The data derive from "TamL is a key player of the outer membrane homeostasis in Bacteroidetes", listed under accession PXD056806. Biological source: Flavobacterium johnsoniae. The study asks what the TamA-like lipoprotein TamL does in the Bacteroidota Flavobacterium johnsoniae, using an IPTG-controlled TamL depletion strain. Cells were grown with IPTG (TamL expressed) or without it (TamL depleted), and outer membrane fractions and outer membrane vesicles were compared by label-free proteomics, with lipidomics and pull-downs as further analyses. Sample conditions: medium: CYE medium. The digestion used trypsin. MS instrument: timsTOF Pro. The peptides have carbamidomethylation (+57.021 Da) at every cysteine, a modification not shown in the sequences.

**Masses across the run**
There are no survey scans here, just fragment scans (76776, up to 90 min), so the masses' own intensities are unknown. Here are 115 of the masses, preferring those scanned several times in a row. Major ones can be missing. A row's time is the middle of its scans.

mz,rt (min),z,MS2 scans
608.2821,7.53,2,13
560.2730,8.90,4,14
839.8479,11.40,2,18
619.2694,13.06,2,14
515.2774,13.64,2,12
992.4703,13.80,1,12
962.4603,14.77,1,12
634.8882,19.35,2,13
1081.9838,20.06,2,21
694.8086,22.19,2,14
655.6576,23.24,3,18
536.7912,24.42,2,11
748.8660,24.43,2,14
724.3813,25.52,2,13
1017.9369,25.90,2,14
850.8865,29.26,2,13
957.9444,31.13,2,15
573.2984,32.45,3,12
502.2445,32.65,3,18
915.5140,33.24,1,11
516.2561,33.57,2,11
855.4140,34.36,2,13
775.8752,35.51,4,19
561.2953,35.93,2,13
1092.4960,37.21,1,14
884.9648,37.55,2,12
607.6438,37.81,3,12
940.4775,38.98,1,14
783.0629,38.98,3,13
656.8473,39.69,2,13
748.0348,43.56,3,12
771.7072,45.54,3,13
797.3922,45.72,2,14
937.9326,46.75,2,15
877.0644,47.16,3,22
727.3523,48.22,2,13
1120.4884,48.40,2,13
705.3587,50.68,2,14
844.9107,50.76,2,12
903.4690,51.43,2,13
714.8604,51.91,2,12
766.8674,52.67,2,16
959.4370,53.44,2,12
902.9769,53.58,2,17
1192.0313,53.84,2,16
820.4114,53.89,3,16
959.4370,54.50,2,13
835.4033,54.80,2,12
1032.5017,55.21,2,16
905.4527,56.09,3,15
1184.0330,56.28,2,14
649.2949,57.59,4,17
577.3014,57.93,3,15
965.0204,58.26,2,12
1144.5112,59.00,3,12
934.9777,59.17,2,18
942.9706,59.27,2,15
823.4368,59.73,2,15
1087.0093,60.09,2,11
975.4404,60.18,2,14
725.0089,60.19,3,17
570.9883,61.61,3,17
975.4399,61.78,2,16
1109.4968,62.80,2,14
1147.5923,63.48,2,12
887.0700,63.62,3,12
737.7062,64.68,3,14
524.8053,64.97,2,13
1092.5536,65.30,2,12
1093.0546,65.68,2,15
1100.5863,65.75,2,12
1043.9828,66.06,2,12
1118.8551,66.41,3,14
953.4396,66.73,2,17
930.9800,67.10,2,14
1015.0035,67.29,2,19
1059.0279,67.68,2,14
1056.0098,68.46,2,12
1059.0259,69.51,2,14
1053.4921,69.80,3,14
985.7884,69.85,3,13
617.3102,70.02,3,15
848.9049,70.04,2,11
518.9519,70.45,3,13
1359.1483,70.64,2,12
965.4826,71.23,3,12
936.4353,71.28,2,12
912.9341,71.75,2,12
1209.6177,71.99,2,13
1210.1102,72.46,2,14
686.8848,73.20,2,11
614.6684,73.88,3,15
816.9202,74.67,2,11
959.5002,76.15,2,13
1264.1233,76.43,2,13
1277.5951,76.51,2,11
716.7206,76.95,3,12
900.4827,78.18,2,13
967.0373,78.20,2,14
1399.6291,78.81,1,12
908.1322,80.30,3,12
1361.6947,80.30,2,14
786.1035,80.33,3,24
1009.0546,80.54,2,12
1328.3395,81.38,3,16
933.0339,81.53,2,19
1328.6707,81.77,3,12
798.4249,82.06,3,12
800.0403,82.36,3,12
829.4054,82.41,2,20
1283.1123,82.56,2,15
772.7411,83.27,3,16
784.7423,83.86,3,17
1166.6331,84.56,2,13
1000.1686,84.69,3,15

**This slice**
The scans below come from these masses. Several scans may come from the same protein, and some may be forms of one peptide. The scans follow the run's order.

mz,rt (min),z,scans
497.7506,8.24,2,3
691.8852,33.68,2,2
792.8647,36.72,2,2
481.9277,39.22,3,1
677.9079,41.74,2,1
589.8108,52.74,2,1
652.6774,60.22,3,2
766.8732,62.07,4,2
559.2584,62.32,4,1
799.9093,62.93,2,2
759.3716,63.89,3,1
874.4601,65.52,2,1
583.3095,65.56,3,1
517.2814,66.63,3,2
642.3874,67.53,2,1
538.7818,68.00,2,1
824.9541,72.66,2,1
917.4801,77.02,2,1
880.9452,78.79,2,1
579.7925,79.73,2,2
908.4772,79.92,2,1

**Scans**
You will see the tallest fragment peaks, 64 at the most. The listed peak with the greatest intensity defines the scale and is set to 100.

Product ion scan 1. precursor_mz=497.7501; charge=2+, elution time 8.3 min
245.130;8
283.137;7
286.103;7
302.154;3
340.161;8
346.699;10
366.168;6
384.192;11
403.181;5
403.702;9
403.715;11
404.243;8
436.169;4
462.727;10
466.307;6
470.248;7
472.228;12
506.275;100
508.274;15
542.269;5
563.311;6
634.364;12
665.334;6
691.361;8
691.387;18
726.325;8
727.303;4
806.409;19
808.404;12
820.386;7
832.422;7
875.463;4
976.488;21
Proposed sequence: STDGKPFSR
Certainty: 99%
Ion assignments:
245.130	y4-NH3++
286.103	b3-H2O+
403.715	y7++
506.275	y4+
634.364	y5+
691.387	y6+
806.409	y7+
820.386	b8+

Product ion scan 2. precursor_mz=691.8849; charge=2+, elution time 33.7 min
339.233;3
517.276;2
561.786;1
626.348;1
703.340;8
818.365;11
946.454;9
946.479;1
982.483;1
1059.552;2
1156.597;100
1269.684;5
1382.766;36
Proposed sequence: LLPETFERIHK
Certainty: 35%
Ion assignments:
626.348	y10-H2O++
1059.552	y8+
1156.597	y9+
1269.684	y10+

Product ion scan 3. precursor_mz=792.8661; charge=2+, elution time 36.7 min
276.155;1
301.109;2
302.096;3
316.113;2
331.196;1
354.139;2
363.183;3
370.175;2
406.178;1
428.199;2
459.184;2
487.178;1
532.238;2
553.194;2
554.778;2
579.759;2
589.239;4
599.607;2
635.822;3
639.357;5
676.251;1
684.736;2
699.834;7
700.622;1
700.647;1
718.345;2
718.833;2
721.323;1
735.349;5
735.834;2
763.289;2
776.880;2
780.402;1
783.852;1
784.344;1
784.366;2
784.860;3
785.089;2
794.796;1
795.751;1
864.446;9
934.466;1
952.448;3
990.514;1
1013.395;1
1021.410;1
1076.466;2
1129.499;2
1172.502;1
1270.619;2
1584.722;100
Proposed sequence: DAEGNFSPEKFSEK
Certainty: 90%
Ion assignments:
276.155	y2+
316.113	b3+
363.183	y3+
459.184	a5+
487.178	b5+
699.834	y12++
735.349	y13++
783.852	precursor-H2O++
784.344	precursor-NH3++
864.446	y7+
934.466	y8-NH3+
1584.722	precursor+

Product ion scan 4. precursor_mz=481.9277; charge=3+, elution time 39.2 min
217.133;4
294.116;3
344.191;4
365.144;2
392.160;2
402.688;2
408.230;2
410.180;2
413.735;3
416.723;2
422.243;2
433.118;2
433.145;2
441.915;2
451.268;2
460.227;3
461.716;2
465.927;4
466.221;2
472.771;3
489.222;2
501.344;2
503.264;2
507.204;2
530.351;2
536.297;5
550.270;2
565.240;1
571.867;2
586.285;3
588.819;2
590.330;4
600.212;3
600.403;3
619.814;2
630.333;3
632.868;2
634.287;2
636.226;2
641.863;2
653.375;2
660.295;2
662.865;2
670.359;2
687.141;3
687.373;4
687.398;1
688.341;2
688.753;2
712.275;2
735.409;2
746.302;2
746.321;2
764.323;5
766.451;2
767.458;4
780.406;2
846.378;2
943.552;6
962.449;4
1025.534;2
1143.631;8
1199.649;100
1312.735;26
Proposed sequence: MLGAEVRPALSGSR
Certainty: 90%
Ion assignments:
217.133	a2+
344.191	y7++
413.735	y8-NH3++
422.243	y8++
536.297	y10++
590.330	y6+
670.359	y7-NH3+
687.373	y7+
1199.649	y12+
1312.735	y13+

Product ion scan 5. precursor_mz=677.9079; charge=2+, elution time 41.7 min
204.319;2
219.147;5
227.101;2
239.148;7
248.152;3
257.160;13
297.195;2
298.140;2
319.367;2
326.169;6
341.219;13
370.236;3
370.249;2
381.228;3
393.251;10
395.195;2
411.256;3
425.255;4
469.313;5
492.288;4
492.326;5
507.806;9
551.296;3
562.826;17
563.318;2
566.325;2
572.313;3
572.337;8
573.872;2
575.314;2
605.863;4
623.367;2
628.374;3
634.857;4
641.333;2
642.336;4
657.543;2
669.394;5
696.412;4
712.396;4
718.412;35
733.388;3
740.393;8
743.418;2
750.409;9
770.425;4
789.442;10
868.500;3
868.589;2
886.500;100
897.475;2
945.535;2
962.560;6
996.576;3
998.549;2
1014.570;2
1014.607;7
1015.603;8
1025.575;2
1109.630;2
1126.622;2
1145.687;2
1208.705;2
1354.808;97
Proposed sequence: VLQKPAPEVFVK
Certainty: 99%
Ion assignments:
227.101	int. PE
257.160	int. QK
298.140	int. APE
326.169	int. PEV
341.219	b3+
393.251	y3+
395.195	int. PAPE
469.313	b4+
492.326	y4+
507.806	y9++
562.826	y10-H2O++
563.318	y10-NH3++
628.374	y11++
641.333	int. PAPEVF
669.394	precursor-NH3++
718.412	y6+
789.442	y7+
868.500	y8-H2O+
886.500	y8+
945.535	b9-NH3+
962.560	b9+
996.576	y9-H2O+
1014.607	y9+
1015.603	y9+ iso1
1109.630	b10+
1208.705	b11+
1354.808	precursor+

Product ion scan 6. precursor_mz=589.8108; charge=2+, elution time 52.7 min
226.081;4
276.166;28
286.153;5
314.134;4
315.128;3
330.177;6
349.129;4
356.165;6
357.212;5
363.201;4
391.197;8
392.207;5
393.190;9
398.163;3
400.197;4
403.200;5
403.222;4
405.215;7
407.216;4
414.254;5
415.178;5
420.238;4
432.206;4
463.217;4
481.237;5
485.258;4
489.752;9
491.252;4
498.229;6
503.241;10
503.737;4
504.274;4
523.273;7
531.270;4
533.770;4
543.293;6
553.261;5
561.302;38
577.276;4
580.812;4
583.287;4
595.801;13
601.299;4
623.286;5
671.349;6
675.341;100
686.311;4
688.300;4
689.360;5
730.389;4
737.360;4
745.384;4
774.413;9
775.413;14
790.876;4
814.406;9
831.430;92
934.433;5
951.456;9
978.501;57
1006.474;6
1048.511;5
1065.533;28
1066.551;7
Proposed sequence: ISFGVNAVDTR
Certainty: 99%
Ion assignments:
276.166	y2+
330.177	b3-H2O+
391.197	y3+
405.215	b4+
407.216	y8-H2O++
481.237	y9-NH3++
489.752	y9++
504.274	b5+
543.293	y5-H2O+
561.302	y5+
580.812	precursor-H2O++
601.299	b6-NH3+
671.349	b7-H2O+
675.341	y6+
689.360	b7+
774.413	y7+
814.406	y8-NH3+
831.430	y8+
978.501	y9+
1048.511	y10-NH3+
1065.533	y10+

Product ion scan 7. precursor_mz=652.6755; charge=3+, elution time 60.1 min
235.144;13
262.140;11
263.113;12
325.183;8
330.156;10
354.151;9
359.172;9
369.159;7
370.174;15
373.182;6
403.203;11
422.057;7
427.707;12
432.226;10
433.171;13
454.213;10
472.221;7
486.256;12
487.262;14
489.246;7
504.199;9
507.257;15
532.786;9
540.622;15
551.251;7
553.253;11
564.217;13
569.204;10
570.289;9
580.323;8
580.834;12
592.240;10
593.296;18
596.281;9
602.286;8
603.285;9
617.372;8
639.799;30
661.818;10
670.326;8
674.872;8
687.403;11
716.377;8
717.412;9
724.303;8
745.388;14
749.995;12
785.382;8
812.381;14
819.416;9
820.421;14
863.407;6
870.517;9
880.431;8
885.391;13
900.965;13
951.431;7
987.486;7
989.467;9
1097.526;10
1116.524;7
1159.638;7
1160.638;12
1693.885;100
Proposed sequence: YVGSGFSVGLQGSVN(deam)KIDK
Certainty: 25%
Lower-ranked matches: YVGSGFSVGLQ(deam)GSVNKIDK (confidence 20%)
Too few site-determining ions to place the modification firmly.
Ion assignments (first sequence):
235.144	a2+
262.140	y2+
580.323	y11++
717.412	y6+
1159.638	y11+
1693.885	y17+

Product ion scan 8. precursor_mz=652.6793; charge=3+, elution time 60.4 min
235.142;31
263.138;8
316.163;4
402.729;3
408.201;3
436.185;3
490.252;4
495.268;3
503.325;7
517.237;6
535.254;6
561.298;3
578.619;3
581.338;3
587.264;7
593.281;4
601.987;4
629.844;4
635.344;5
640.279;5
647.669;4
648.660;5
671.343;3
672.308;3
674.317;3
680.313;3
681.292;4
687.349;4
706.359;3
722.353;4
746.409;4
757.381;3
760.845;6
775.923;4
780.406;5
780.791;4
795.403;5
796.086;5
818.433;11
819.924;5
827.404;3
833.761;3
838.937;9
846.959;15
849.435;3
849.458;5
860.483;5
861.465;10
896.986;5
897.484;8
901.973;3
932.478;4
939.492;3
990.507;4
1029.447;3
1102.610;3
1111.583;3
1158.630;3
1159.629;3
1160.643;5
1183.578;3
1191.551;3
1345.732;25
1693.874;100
Proposed sequence: YVGSGFSVGLQGSVN(deam)KIDK
Certainty: 70%
Lower-ranked matches: YVGSGFSVGLQ(deam)GSVNKIDK (confidence 10%)
Too few site-determining ions to place the modification firmly.
Ion assignments (first sequence):
235.142	a2+
263.138	b2+
402.729	y7++
495.268	y9++
503.325	y4+
593.281	b6-H2O+
629.844	y12++
680.313	b7-H2O+
838.937	b17-H2O++
861.465	y8+
896.986	y18++
897.484	y18++ iso1
1102.610	y10+
1159.629	y11+
1345.732	y13+
1693.874	y17+

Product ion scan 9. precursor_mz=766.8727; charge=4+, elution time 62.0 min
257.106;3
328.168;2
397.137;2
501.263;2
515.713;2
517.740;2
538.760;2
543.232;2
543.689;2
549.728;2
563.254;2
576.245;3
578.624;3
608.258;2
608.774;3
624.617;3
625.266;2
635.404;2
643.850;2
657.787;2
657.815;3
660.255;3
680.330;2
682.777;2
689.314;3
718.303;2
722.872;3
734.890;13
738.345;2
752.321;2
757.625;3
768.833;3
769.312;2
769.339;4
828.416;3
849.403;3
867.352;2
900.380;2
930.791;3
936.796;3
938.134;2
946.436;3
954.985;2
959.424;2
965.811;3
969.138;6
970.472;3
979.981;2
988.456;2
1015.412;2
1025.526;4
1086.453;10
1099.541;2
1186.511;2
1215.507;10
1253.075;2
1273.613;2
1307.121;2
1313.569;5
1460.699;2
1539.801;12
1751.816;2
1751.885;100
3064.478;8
Proposed sequence: WAVSGDRQDAAGVPDAPSHFQHTAGLVFK
Certainty: 60%
Ion assignments:
734.890	y13++
1025.526	y20++
1273.613	y24-H2O++
1539.801	y14+
1751.885	y16+

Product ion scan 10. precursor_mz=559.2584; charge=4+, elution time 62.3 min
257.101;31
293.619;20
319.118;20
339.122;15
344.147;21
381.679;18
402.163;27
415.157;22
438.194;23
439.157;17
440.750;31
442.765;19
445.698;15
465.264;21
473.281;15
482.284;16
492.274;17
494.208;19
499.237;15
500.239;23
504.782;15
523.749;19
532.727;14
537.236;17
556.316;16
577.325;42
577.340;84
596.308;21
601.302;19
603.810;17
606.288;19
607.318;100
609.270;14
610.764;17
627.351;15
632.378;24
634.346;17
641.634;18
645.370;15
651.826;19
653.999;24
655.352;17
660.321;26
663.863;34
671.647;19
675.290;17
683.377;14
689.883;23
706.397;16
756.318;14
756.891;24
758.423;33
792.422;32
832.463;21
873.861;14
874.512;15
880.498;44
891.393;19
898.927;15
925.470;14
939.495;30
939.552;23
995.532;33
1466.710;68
Proposed sequence: TSSGSGSGFFDQHFSQPFSVK
Certainty: 90%
Ion assignments:
402.163	b5-H2O+
577.340	y5+
660.321	y11++
756.318	b15-H2O++
792.422	y7+
898.927	y16-H2O++
939.495	y8+
1466.710	y12+

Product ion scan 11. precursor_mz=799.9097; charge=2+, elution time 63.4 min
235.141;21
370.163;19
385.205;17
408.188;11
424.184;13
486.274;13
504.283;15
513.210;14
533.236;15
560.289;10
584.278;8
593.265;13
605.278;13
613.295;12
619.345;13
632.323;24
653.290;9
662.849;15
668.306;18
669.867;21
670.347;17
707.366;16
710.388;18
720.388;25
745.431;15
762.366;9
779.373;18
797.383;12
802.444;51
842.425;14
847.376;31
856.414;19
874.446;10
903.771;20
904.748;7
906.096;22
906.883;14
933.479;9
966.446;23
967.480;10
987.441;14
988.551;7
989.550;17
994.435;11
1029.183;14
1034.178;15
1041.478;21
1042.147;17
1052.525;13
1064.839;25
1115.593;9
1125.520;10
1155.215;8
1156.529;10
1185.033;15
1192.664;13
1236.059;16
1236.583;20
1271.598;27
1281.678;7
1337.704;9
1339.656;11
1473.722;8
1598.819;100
Proposed sequence: YVGSGFSVGLQGSVNK
Certainty: 90%
Ion assignments:
235.141	a2+
486.274	y5-H2O+
504.283	y5+
593.265	b6-H2O+
745.431	y7+
779.373	b8-H2O+
797.383	b8+
802.444	y8+
967.480	b10+
988.551	y10+
1598.819	precursor+

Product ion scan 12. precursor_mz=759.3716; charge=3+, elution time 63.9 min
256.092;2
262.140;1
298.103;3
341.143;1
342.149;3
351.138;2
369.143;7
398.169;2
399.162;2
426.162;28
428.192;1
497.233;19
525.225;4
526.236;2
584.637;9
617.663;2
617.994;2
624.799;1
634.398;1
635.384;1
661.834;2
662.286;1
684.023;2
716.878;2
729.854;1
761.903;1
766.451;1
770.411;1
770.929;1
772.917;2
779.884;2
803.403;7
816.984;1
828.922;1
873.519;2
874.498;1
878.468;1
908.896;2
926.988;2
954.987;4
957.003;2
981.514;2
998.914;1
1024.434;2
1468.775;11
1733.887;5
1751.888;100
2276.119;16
Proposed sequence: (pyro)-QDAAGVPDAPSHFQHTAGLVFK
Certainty: 90%
Ion assignments:
298.103	b3+
369.143	b4+
398.169	a5+
426.162	b5+
497.233	a6+
525.225	b6+
634.398	y6+
684.023	y20+++
761.903	y14-NH3++
770.411	y14++
981.514	y19-NH3++
1468.775	y13+
1733.887	y16-H2O+
1751.888	y16+
2276.119	precursor+

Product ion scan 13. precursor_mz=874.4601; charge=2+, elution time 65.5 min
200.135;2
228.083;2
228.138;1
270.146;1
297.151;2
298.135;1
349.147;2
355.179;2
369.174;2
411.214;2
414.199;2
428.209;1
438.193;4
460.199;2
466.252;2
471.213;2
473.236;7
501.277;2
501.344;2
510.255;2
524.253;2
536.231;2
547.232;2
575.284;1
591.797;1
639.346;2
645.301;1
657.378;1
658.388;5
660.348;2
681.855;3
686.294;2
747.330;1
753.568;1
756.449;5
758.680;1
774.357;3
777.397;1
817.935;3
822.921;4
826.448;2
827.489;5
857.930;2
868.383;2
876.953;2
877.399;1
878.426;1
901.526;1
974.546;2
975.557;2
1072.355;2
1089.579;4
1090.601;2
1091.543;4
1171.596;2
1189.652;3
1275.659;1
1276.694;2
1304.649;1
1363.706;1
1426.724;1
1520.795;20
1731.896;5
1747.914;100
Proposed sequence: NLSASSVDFAVRPWAK
Certainty: 99%
Ion assignments:
200.135	a2+
228.138	b2+
297.151	b3-H2O+
298.135	b3-NH3+
369.174	b4-NH3+
473.236	b5+
501.277	y4+
657.378	y5+
681.855	y12++
756.449	y6+
774.357	b8+
827.489	y7+
974.546	y8+
975.557	y8+ iso1
1089.579	y9+
1091.543	b11+
1275.659	y11+
1520.795	y14+
1747.914	precursor+

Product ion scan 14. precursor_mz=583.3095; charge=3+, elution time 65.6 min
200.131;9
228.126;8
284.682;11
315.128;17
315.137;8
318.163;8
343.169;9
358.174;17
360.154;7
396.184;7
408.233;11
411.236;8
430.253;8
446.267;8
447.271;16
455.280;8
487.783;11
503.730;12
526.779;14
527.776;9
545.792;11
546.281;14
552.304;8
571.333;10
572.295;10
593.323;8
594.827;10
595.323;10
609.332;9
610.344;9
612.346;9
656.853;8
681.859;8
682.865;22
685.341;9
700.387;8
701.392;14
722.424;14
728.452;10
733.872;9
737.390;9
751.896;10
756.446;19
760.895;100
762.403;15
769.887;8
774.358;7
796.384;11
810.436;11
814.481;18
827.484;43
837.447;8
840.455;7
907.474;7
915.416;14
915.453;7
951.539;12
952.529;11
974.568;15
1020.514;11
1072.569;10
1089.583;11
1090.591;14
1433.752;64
Same neutral mass as scan 13, in a different charge state and at about the same time. Shared peaks include that scan's b8+, y6+, y7+, y8+, y9+ and y12++.
Proposed sequence: NLSASSVDFAVRPWAK
Certainty: 99%
Ion assignments:
487.783	y8++
594.827	y10++
681.859	y12++
751.896	y14-H2O++
756.446	y6+
760.895	y14++
774.358	b8+
827.484	y7+
974.568	y8+
1072.569	y9-NH3+
1089.583	y9+
1090.591	y9+ iso1
1433.752	y13+

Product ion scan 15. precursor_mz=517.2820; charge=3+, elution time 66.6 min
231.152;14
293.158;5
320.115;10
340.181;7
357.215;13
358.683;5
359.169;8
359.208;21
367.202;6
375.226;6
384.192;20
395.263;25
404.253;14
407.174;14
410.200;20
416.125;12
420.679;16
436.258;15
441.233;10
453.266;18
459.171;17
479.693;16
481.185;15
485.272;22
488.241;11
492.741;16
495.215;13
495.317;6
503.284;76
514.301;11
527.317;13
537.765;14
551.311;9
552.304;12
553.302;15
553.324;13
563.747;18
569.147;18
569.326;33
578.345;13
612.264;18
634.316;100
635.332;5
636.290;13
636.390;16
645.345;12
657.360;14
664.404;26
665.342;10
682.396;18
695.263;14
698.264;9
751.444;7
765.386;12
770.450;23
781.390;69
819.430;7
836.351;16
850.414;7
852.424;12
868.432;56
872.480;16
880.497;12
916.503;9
Proposed sequence: KTPLELSFMQVEK
Certainty: 99%
Ion assignments:
357.215	y3-H2O+
375.226	y3+
407.174	int. FMQ
441.233	int. TPLE
485.272	y4-H2O+
503.284	y4+
551.311	b5-H2O+
552.304	b5-NH3+
569.326	b5+
634.316	y5+
664.404	b6-H2O+
751.444	b7-H2O+
781.390	y6+
850.414	y7-H2O+
868.432	y7+
916.503	b8+

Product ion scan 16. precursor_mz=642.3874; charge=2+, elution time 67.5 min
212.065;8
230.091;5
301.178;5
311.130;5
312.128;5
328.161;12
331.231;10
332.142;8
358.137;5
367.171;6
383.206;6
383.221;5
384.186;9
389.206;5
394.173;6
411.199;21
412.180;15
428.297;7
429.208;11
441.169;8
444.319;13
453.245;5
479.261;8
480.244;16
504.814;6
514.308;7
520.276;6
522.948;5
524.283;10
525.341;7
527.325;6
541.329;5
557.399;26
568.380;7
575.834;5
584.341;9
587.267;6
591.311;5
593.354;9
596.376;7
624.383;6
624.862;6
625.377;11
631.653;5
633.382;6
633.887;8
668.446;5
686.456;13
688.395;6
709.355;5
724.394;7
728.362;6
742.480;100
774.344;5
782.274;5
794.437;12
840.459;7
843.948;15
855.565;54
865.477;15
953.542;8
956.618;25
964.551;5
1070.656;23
Proposed sequence: VNNTIGQILLAK
Certainty: 99%
Ion assignments:
311.130	b3-NH3+
328.161	b3+
331.231	y3+
411.199	b4-H2O+
412.180	b4-NH3+
429.208	b4+
444.319	y4+
524.283	b5-H2O+
527.325	y10-NH3++
557.399	y5+
584.341	y11-NH3++
633.382	precursor-H2O++
633.887	precursor-H2O++ iso1
709.355	b7-H2O+
742.480	y7+
840.459	b8+
855.565	y8+
953.542	b9+
956.618	y9+
1070.656	y10+

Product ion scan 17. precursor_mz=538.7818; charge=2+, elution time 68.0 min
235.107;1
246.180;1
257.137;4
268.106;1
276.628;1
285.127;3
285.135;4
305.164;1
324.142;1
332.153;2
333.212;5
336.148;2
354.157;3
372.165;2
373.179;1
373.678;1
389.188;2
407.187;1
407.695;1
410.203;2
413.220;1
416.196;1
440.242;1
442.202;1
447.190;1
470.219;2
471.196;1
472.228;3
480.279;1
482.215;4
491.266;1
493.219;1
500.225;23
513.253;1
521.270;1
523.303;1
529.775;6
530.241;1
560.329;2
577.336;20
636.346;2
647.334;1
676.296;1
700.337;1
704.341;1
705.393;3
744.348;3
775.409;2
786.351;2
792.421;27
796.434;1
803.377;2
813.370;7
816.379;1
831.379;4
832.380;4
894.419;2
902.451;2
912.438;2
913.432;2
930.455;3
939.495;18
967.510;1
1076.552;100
Compared with scan 10, this peptide measures about 1157.46 Da lighter. The peaks in common include scan 10's y5+, y7+ and y8+.
Proposed sequence: HFSQPFSVK
Certainty: 99%
Ion assignments:
235.107	int. FS
246.180	y2+
257.137	a2+
285.135	b2+
333.212	y3+
354.157	b3-H2O+
372.165	b3+
407.187	b7-H2O++
416.196	b7++
472.228	a4+
480.279	y4+
482.215	b4-H2O+
500.225	b4+
529.775	precursor-H2O++
577.336	y5+
705.393	y6+
744.348	b6+
775.409	y7-NH3+
792.421	y7+
813.370	b7-H2O+
831.379	b7+
902.451	a8+
912.438	b8-H2O+
913.432	b8-NH3+
930.455	b8+
939.495	y8+
1076.552	precursor+

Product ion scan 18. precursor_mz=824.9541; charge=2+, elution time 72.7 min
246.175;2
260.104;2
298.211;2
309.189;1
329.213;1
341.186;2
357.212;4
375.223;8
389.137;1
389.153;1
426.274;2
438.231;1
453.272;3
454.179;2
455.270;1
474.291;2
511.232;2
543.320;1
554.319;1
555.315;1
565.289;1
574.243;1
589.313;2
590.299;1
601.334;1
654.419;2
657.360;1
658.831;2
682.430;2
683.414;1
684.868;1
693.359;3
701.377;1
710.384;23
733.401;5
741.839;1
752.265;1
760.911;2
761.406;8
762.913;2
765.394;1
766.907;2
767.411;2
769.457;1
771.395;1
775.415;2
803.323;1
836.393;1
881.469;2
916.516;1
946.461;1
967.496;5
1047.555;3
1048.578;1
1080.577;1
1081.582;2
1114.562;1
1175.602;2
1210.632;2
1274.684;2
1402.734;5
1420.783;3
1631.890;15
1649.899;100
Relative to scan 15, this peptide measures about 99.07 Da heavier. The peaks in common include scan 15's b8+. Shifted by that mass: scan 15's y3+ to 474.291 (y4+ here), y5+ to 733.401 (y6+ here), y7+ to 967.496 (y8+ here).
Proposed sequence: KTPLELSFMQVEKV
Certainty: 99%
Ion assignments:
309.189	b3-H2O+
357.212	y3-H2O+
375.223	y3+
453.272	int. PLEL
474.291	y4+
693.359	b12-H2O++
701.377	y12-H2O++
710.384	y12++
733.401	y6+
760.911	y13++
769.457	b7+
916.516	b8+
967.496	y8+
1047.555	b9+
1080.577	y9+
1081.582	y9+ iso1
1175.602	b10+
1274.684	b11+
1402.734	y12-NH3+

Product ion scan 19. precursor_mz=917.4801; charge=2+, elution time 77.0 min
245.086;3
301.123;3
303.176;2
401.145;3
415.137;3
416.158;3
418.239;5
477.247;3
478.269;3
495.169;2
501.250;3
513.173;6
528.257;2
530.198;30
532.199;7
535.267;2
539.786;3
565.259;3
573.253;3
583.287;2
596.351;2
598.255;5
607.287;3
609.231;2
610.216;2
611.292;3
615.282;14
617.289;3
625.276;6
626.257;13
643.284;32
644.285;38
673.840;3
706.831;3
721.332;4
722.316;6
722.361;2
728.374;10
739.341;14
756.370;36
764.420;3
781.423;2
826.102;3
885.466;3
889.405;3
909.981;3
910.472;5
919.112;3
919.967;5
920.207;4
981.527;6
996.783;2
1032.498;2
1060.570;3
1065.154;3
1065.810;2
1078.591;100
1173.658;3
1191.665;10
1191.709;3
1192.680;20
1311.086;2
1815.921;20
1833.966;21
Proposed sequence: DNWNILPSLSYIGVSR
Certainty: 90%
Ion assignments:
416.158	b3+
418.239	y4+
513.173	b4-NH3+
528.257	int. NWNI
530.198	b4+
596.351	y11++
625.276	b5-H2O+
626.257	b5-NH3+
643.284	b5+
728.374	a6+
739.341	b6-NH3+
756.370	b6+
781.423	y7+
981.527	y9+
1060.570	y10-H2O+
1078.591	y10+
1173.658	y11-H2O+
1191.665	y11+

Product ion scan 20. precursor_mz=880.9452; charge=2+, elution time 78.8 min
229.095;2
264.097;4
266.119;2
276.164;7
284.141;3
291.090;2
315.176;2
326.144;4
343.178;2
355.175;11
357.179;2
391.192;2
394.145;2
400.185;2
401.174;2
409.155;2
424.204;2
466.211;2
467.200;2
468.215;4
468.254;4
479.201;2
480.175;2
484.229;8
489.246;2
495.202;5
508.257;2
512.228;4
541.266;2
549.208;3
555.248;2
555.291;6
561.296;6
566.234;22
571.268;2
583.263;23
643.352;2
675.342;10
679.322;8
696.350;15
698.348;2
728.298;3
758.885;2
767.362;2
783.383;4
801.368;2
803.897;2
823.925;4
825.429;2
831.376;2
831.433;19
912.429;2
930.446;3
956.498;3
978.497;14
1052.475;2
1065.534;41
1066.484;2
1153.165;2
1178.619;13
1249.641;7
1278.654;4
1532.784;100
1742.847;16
Compared with scan 6, the neutral mass is about 582.27 Da heavier. Recurring here: that scan's y2+, y3+, y5+, y6+, y8+, y9+ and y10+.
Proposed sequence: NNPWAISFGVNAVDTR
Certainty: 99%
Ion assignments:
229.095	b2+
276.164	y2+
284.141	int. PW
326.144	b3+
355.175	int. PWA
391.192	y3+
400.185	int. NAVD
484.229	a4+
495.202	b4-NH3+
512.228	b4+
555.291	int. PWAIS
561.296	y5+
566.234	b5-NH3+
583.263	b5+
675.342	y6+
679.322	b6-NH3+
696.350	b6+
783.383	b7+
823.925	y15++
831.433	y8+
912.429	b8-H2O+
930.446	b8+
978.497	y9+
1065.534	y10+
1178.619	y11+
1249.641	y12+
1532.784	y14+

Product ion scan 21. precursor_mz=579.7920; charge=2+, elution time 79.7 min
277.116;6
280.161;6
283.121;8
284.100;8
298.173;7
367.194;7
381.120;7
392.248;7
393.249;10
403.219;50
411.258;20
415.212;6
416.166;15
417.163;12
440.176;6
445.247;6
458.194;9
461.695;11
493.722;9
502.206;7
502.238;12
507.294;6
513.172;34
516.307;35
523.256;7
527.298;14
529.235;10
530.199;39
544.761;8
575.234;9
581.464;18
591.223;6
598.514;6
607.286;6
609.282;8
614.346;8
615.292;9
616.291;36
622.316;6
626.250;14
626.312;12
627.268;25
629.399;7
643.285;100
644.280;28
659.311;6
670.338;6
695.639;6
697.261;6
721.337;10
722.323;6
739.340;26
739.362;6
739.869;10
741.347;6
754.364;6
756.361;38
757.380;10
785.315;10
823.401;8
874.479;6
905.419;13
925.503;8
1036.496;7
Proposed sequence: DNWNILPSLS
Certainty: 50%
Ion assignments:
403.219	y4+
411.258	int. ILPS
502.206	a4+
513.172	b4-NH3+
516.307	y5+
527.298	int. WNIL
530.199	b4+
615.292	a5+
626.250	b5-NH3+
629.399	y6+
643.285	b5+
739.340	b6-NH3+
756.361	b6+
1036.496	b9-NH3+

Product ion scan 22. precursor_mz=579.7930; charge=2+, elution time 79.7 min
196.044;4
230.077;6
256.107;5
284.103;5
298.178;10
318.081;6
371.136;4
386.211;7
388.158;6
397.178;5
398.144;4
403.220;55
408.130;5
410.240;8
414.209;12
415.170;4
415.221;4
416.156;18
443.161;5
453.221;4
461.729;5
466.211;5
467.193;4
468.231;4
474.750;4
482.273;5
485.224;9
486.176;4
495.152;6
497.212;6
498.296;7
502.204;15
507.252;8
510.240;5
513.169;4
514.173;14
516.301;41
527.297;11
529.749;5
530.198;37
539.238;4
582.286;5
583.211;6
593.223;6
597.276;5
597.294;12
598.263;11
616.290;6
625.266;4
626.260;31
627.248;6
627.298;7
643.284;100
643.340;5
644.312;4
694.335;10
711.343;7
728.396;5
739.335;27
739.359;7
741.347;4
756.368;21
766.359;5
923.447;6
Compared with scan 19, this peptide measures about 675.37 Da lighter. Recurring here: that scan's b3+, b4+, b5+ and b6+. Shifted by that mass: scan 19's y10+ to 403.220 (y4+ here), y11+ to 516.301 (y5+ here).
Proposed sequence: DNWNILPSLS
Certainty: 99%
Ion assignments:
230.077	b2+
298.178	int. LPS
388.158	a3+
398.144	b3-H2O+
403.220	y4+
415.170	int. NWN
416.156	b3+
498.296	y5-H2O+
502.204	a4+
513.169	b4-NH3+
516.301	y5+
527.297	int. WNIL
530.198	b4+
626.260	b5-NH3+
643.284	b5+
739.335	b6-NH3+
756.368	b6+

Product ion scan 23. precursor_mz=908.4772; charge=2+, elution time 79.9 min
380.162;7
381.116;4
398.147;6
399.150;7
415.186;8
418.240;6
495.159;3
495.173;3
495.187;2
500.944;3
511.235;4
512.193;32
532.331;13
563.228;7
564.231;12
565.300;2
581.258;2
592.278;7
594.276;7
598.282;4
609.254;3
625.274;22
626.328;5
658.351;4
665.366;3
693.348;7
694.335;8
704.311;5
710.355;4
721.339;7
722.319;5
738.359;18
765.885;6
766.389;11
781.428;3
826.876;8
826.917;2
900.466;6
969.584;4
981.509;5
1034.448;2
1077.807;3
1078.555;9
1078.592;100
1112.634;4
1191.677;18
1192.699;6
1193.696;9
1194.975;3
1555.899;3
Proposed sequence: D(-h2o)NWNILPSLSYIGVSR
Certainty: 40%
Ion assignments:
381.116	b3-NH3+
398.147	b3+
418.240	y4+
495.159	b4-NH3+
512.193	b4+
625.274	b5+
721.339	b6-NH3+
738.359	b6+
781.428	y7+
1078.592	y10+
1191.677	y11+

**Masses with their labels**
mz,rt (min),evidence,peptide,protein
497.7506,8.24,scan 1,STDGKPFSR,Glutamate synthase domain-containing protein 2 (A0A1M5NX10)
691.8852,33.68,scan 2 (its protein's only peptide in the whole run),LLPETFERIHK (only a guess),"DNA-binding response regulator (A0A1J7CH91), if the peptide is right (rests on one peptide)"
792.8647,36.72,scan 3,DAEGNFSPEKFSEK,Glutamate synthase domain-containing protein 2 (A0A1M5NX10)
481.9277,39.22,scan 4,MLGAEVRPALSGSR,trpB
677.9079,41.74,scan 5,VLQKPAPEVFVK,Small conductance mechanosensitive channel (A0A1M5G3S5)
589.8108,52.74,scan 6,ISFGVNAVDTR,OmpA/MotB domain protein (A5FM39)
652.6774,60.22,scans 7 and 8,YVGSGFSVGLQGSVN(deam)KIDK (uncertain),"OmpA/MotB domain protein (A5FM39), if the peptide is right"
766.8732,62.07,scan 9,WAVSGDRQDAAGVPDAPSHFQHTAGLVFK (uncertain),"a variant or close relative of OmpA/MotB domain protein (A5FM39), if the peptide is right"
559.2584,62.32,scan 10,TSSGSGSGFFDQHFSQPFSVK,OmpA/MotB domain protein (A5FM39)
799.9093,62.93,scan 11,YVGSGFSVGLQGSVNK,OmpA/MotB domain protein (A5FM39)
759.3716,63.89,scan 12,(pyro)-QDAAGVPDAPSHFQHTAGLVFK,a variant or close relative of OmpA/MotB domain protein (A5FM39)
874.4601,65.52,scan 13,NLSASSVDFAVRPWAK,Small conductance mechanosensitive channel (A0A1M5G3S5)
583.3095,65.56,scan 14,NLSASSVDFAVRPWAK,Small conductance mechanosensitive channel (A0A1M5G3S5)
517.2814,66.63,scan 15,KTPLELSFMQVEK,nusG
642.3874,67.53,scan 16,VNNTIGQILLAK,trpB
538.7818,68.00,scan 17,HFSQPFSVK,OmpA/MotB domain protein (A5FM39)
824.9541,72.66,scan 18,KTPLELSFMQVEKV,nusG
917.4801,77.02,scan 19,DNWNILPSLSYIGVSR,OmpA/MotB domain protein (A5FM39)
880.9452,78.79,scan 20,NNPWAISFGVNAVDTR,OmpA/MotB domain protein (A5FM39)
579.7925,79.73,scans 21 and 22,DNWNILPSLS,OmpA/MotB domain protein (A5FM39)
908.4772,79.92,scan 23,D(-h2o)NWNILPSLSYIGVSR (only a guess),"OmpA/MotB domain protein (A5FM39), if the peptide is right"

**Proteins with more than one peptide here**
- Scans 1 and 3: 2 peptides of Glutamate synthase domain-containing protein 2 (SAMN05444388_105155, A0A1M5NX10). These scans cover residues 80-88 and 213-226 of its 504 residues.
- Scans 4 and 16: 2 peptides of Tryptophan synthase beta chain (trpB, A0A1M5JDA4). These scans cover residues 90-101 and 153-166 of its 393 residues.
- Scans 5, 13 and 14: 2 peptides of Small conductance mechanosensitive channel (SAMN05444388_101239, A0A1M5G3S5). These scans cover residues 210-237 of its 270 residues.
- Scans 6, 10, 11, 12, 17, 19, 20 and 22: 8 peptides of OmpA/MotB domain protein (Fjoh_0697, A5FM39) or of its close relatives. Scans 7, 8, 9, 21 and 23 may belong here too.
- Scans 15 and 18: 2 peptides of Transcription termination/antitermination protein NusG (nusG, A0A1M5U8Q4). These scans cover residues 170-183 of its 183 residues.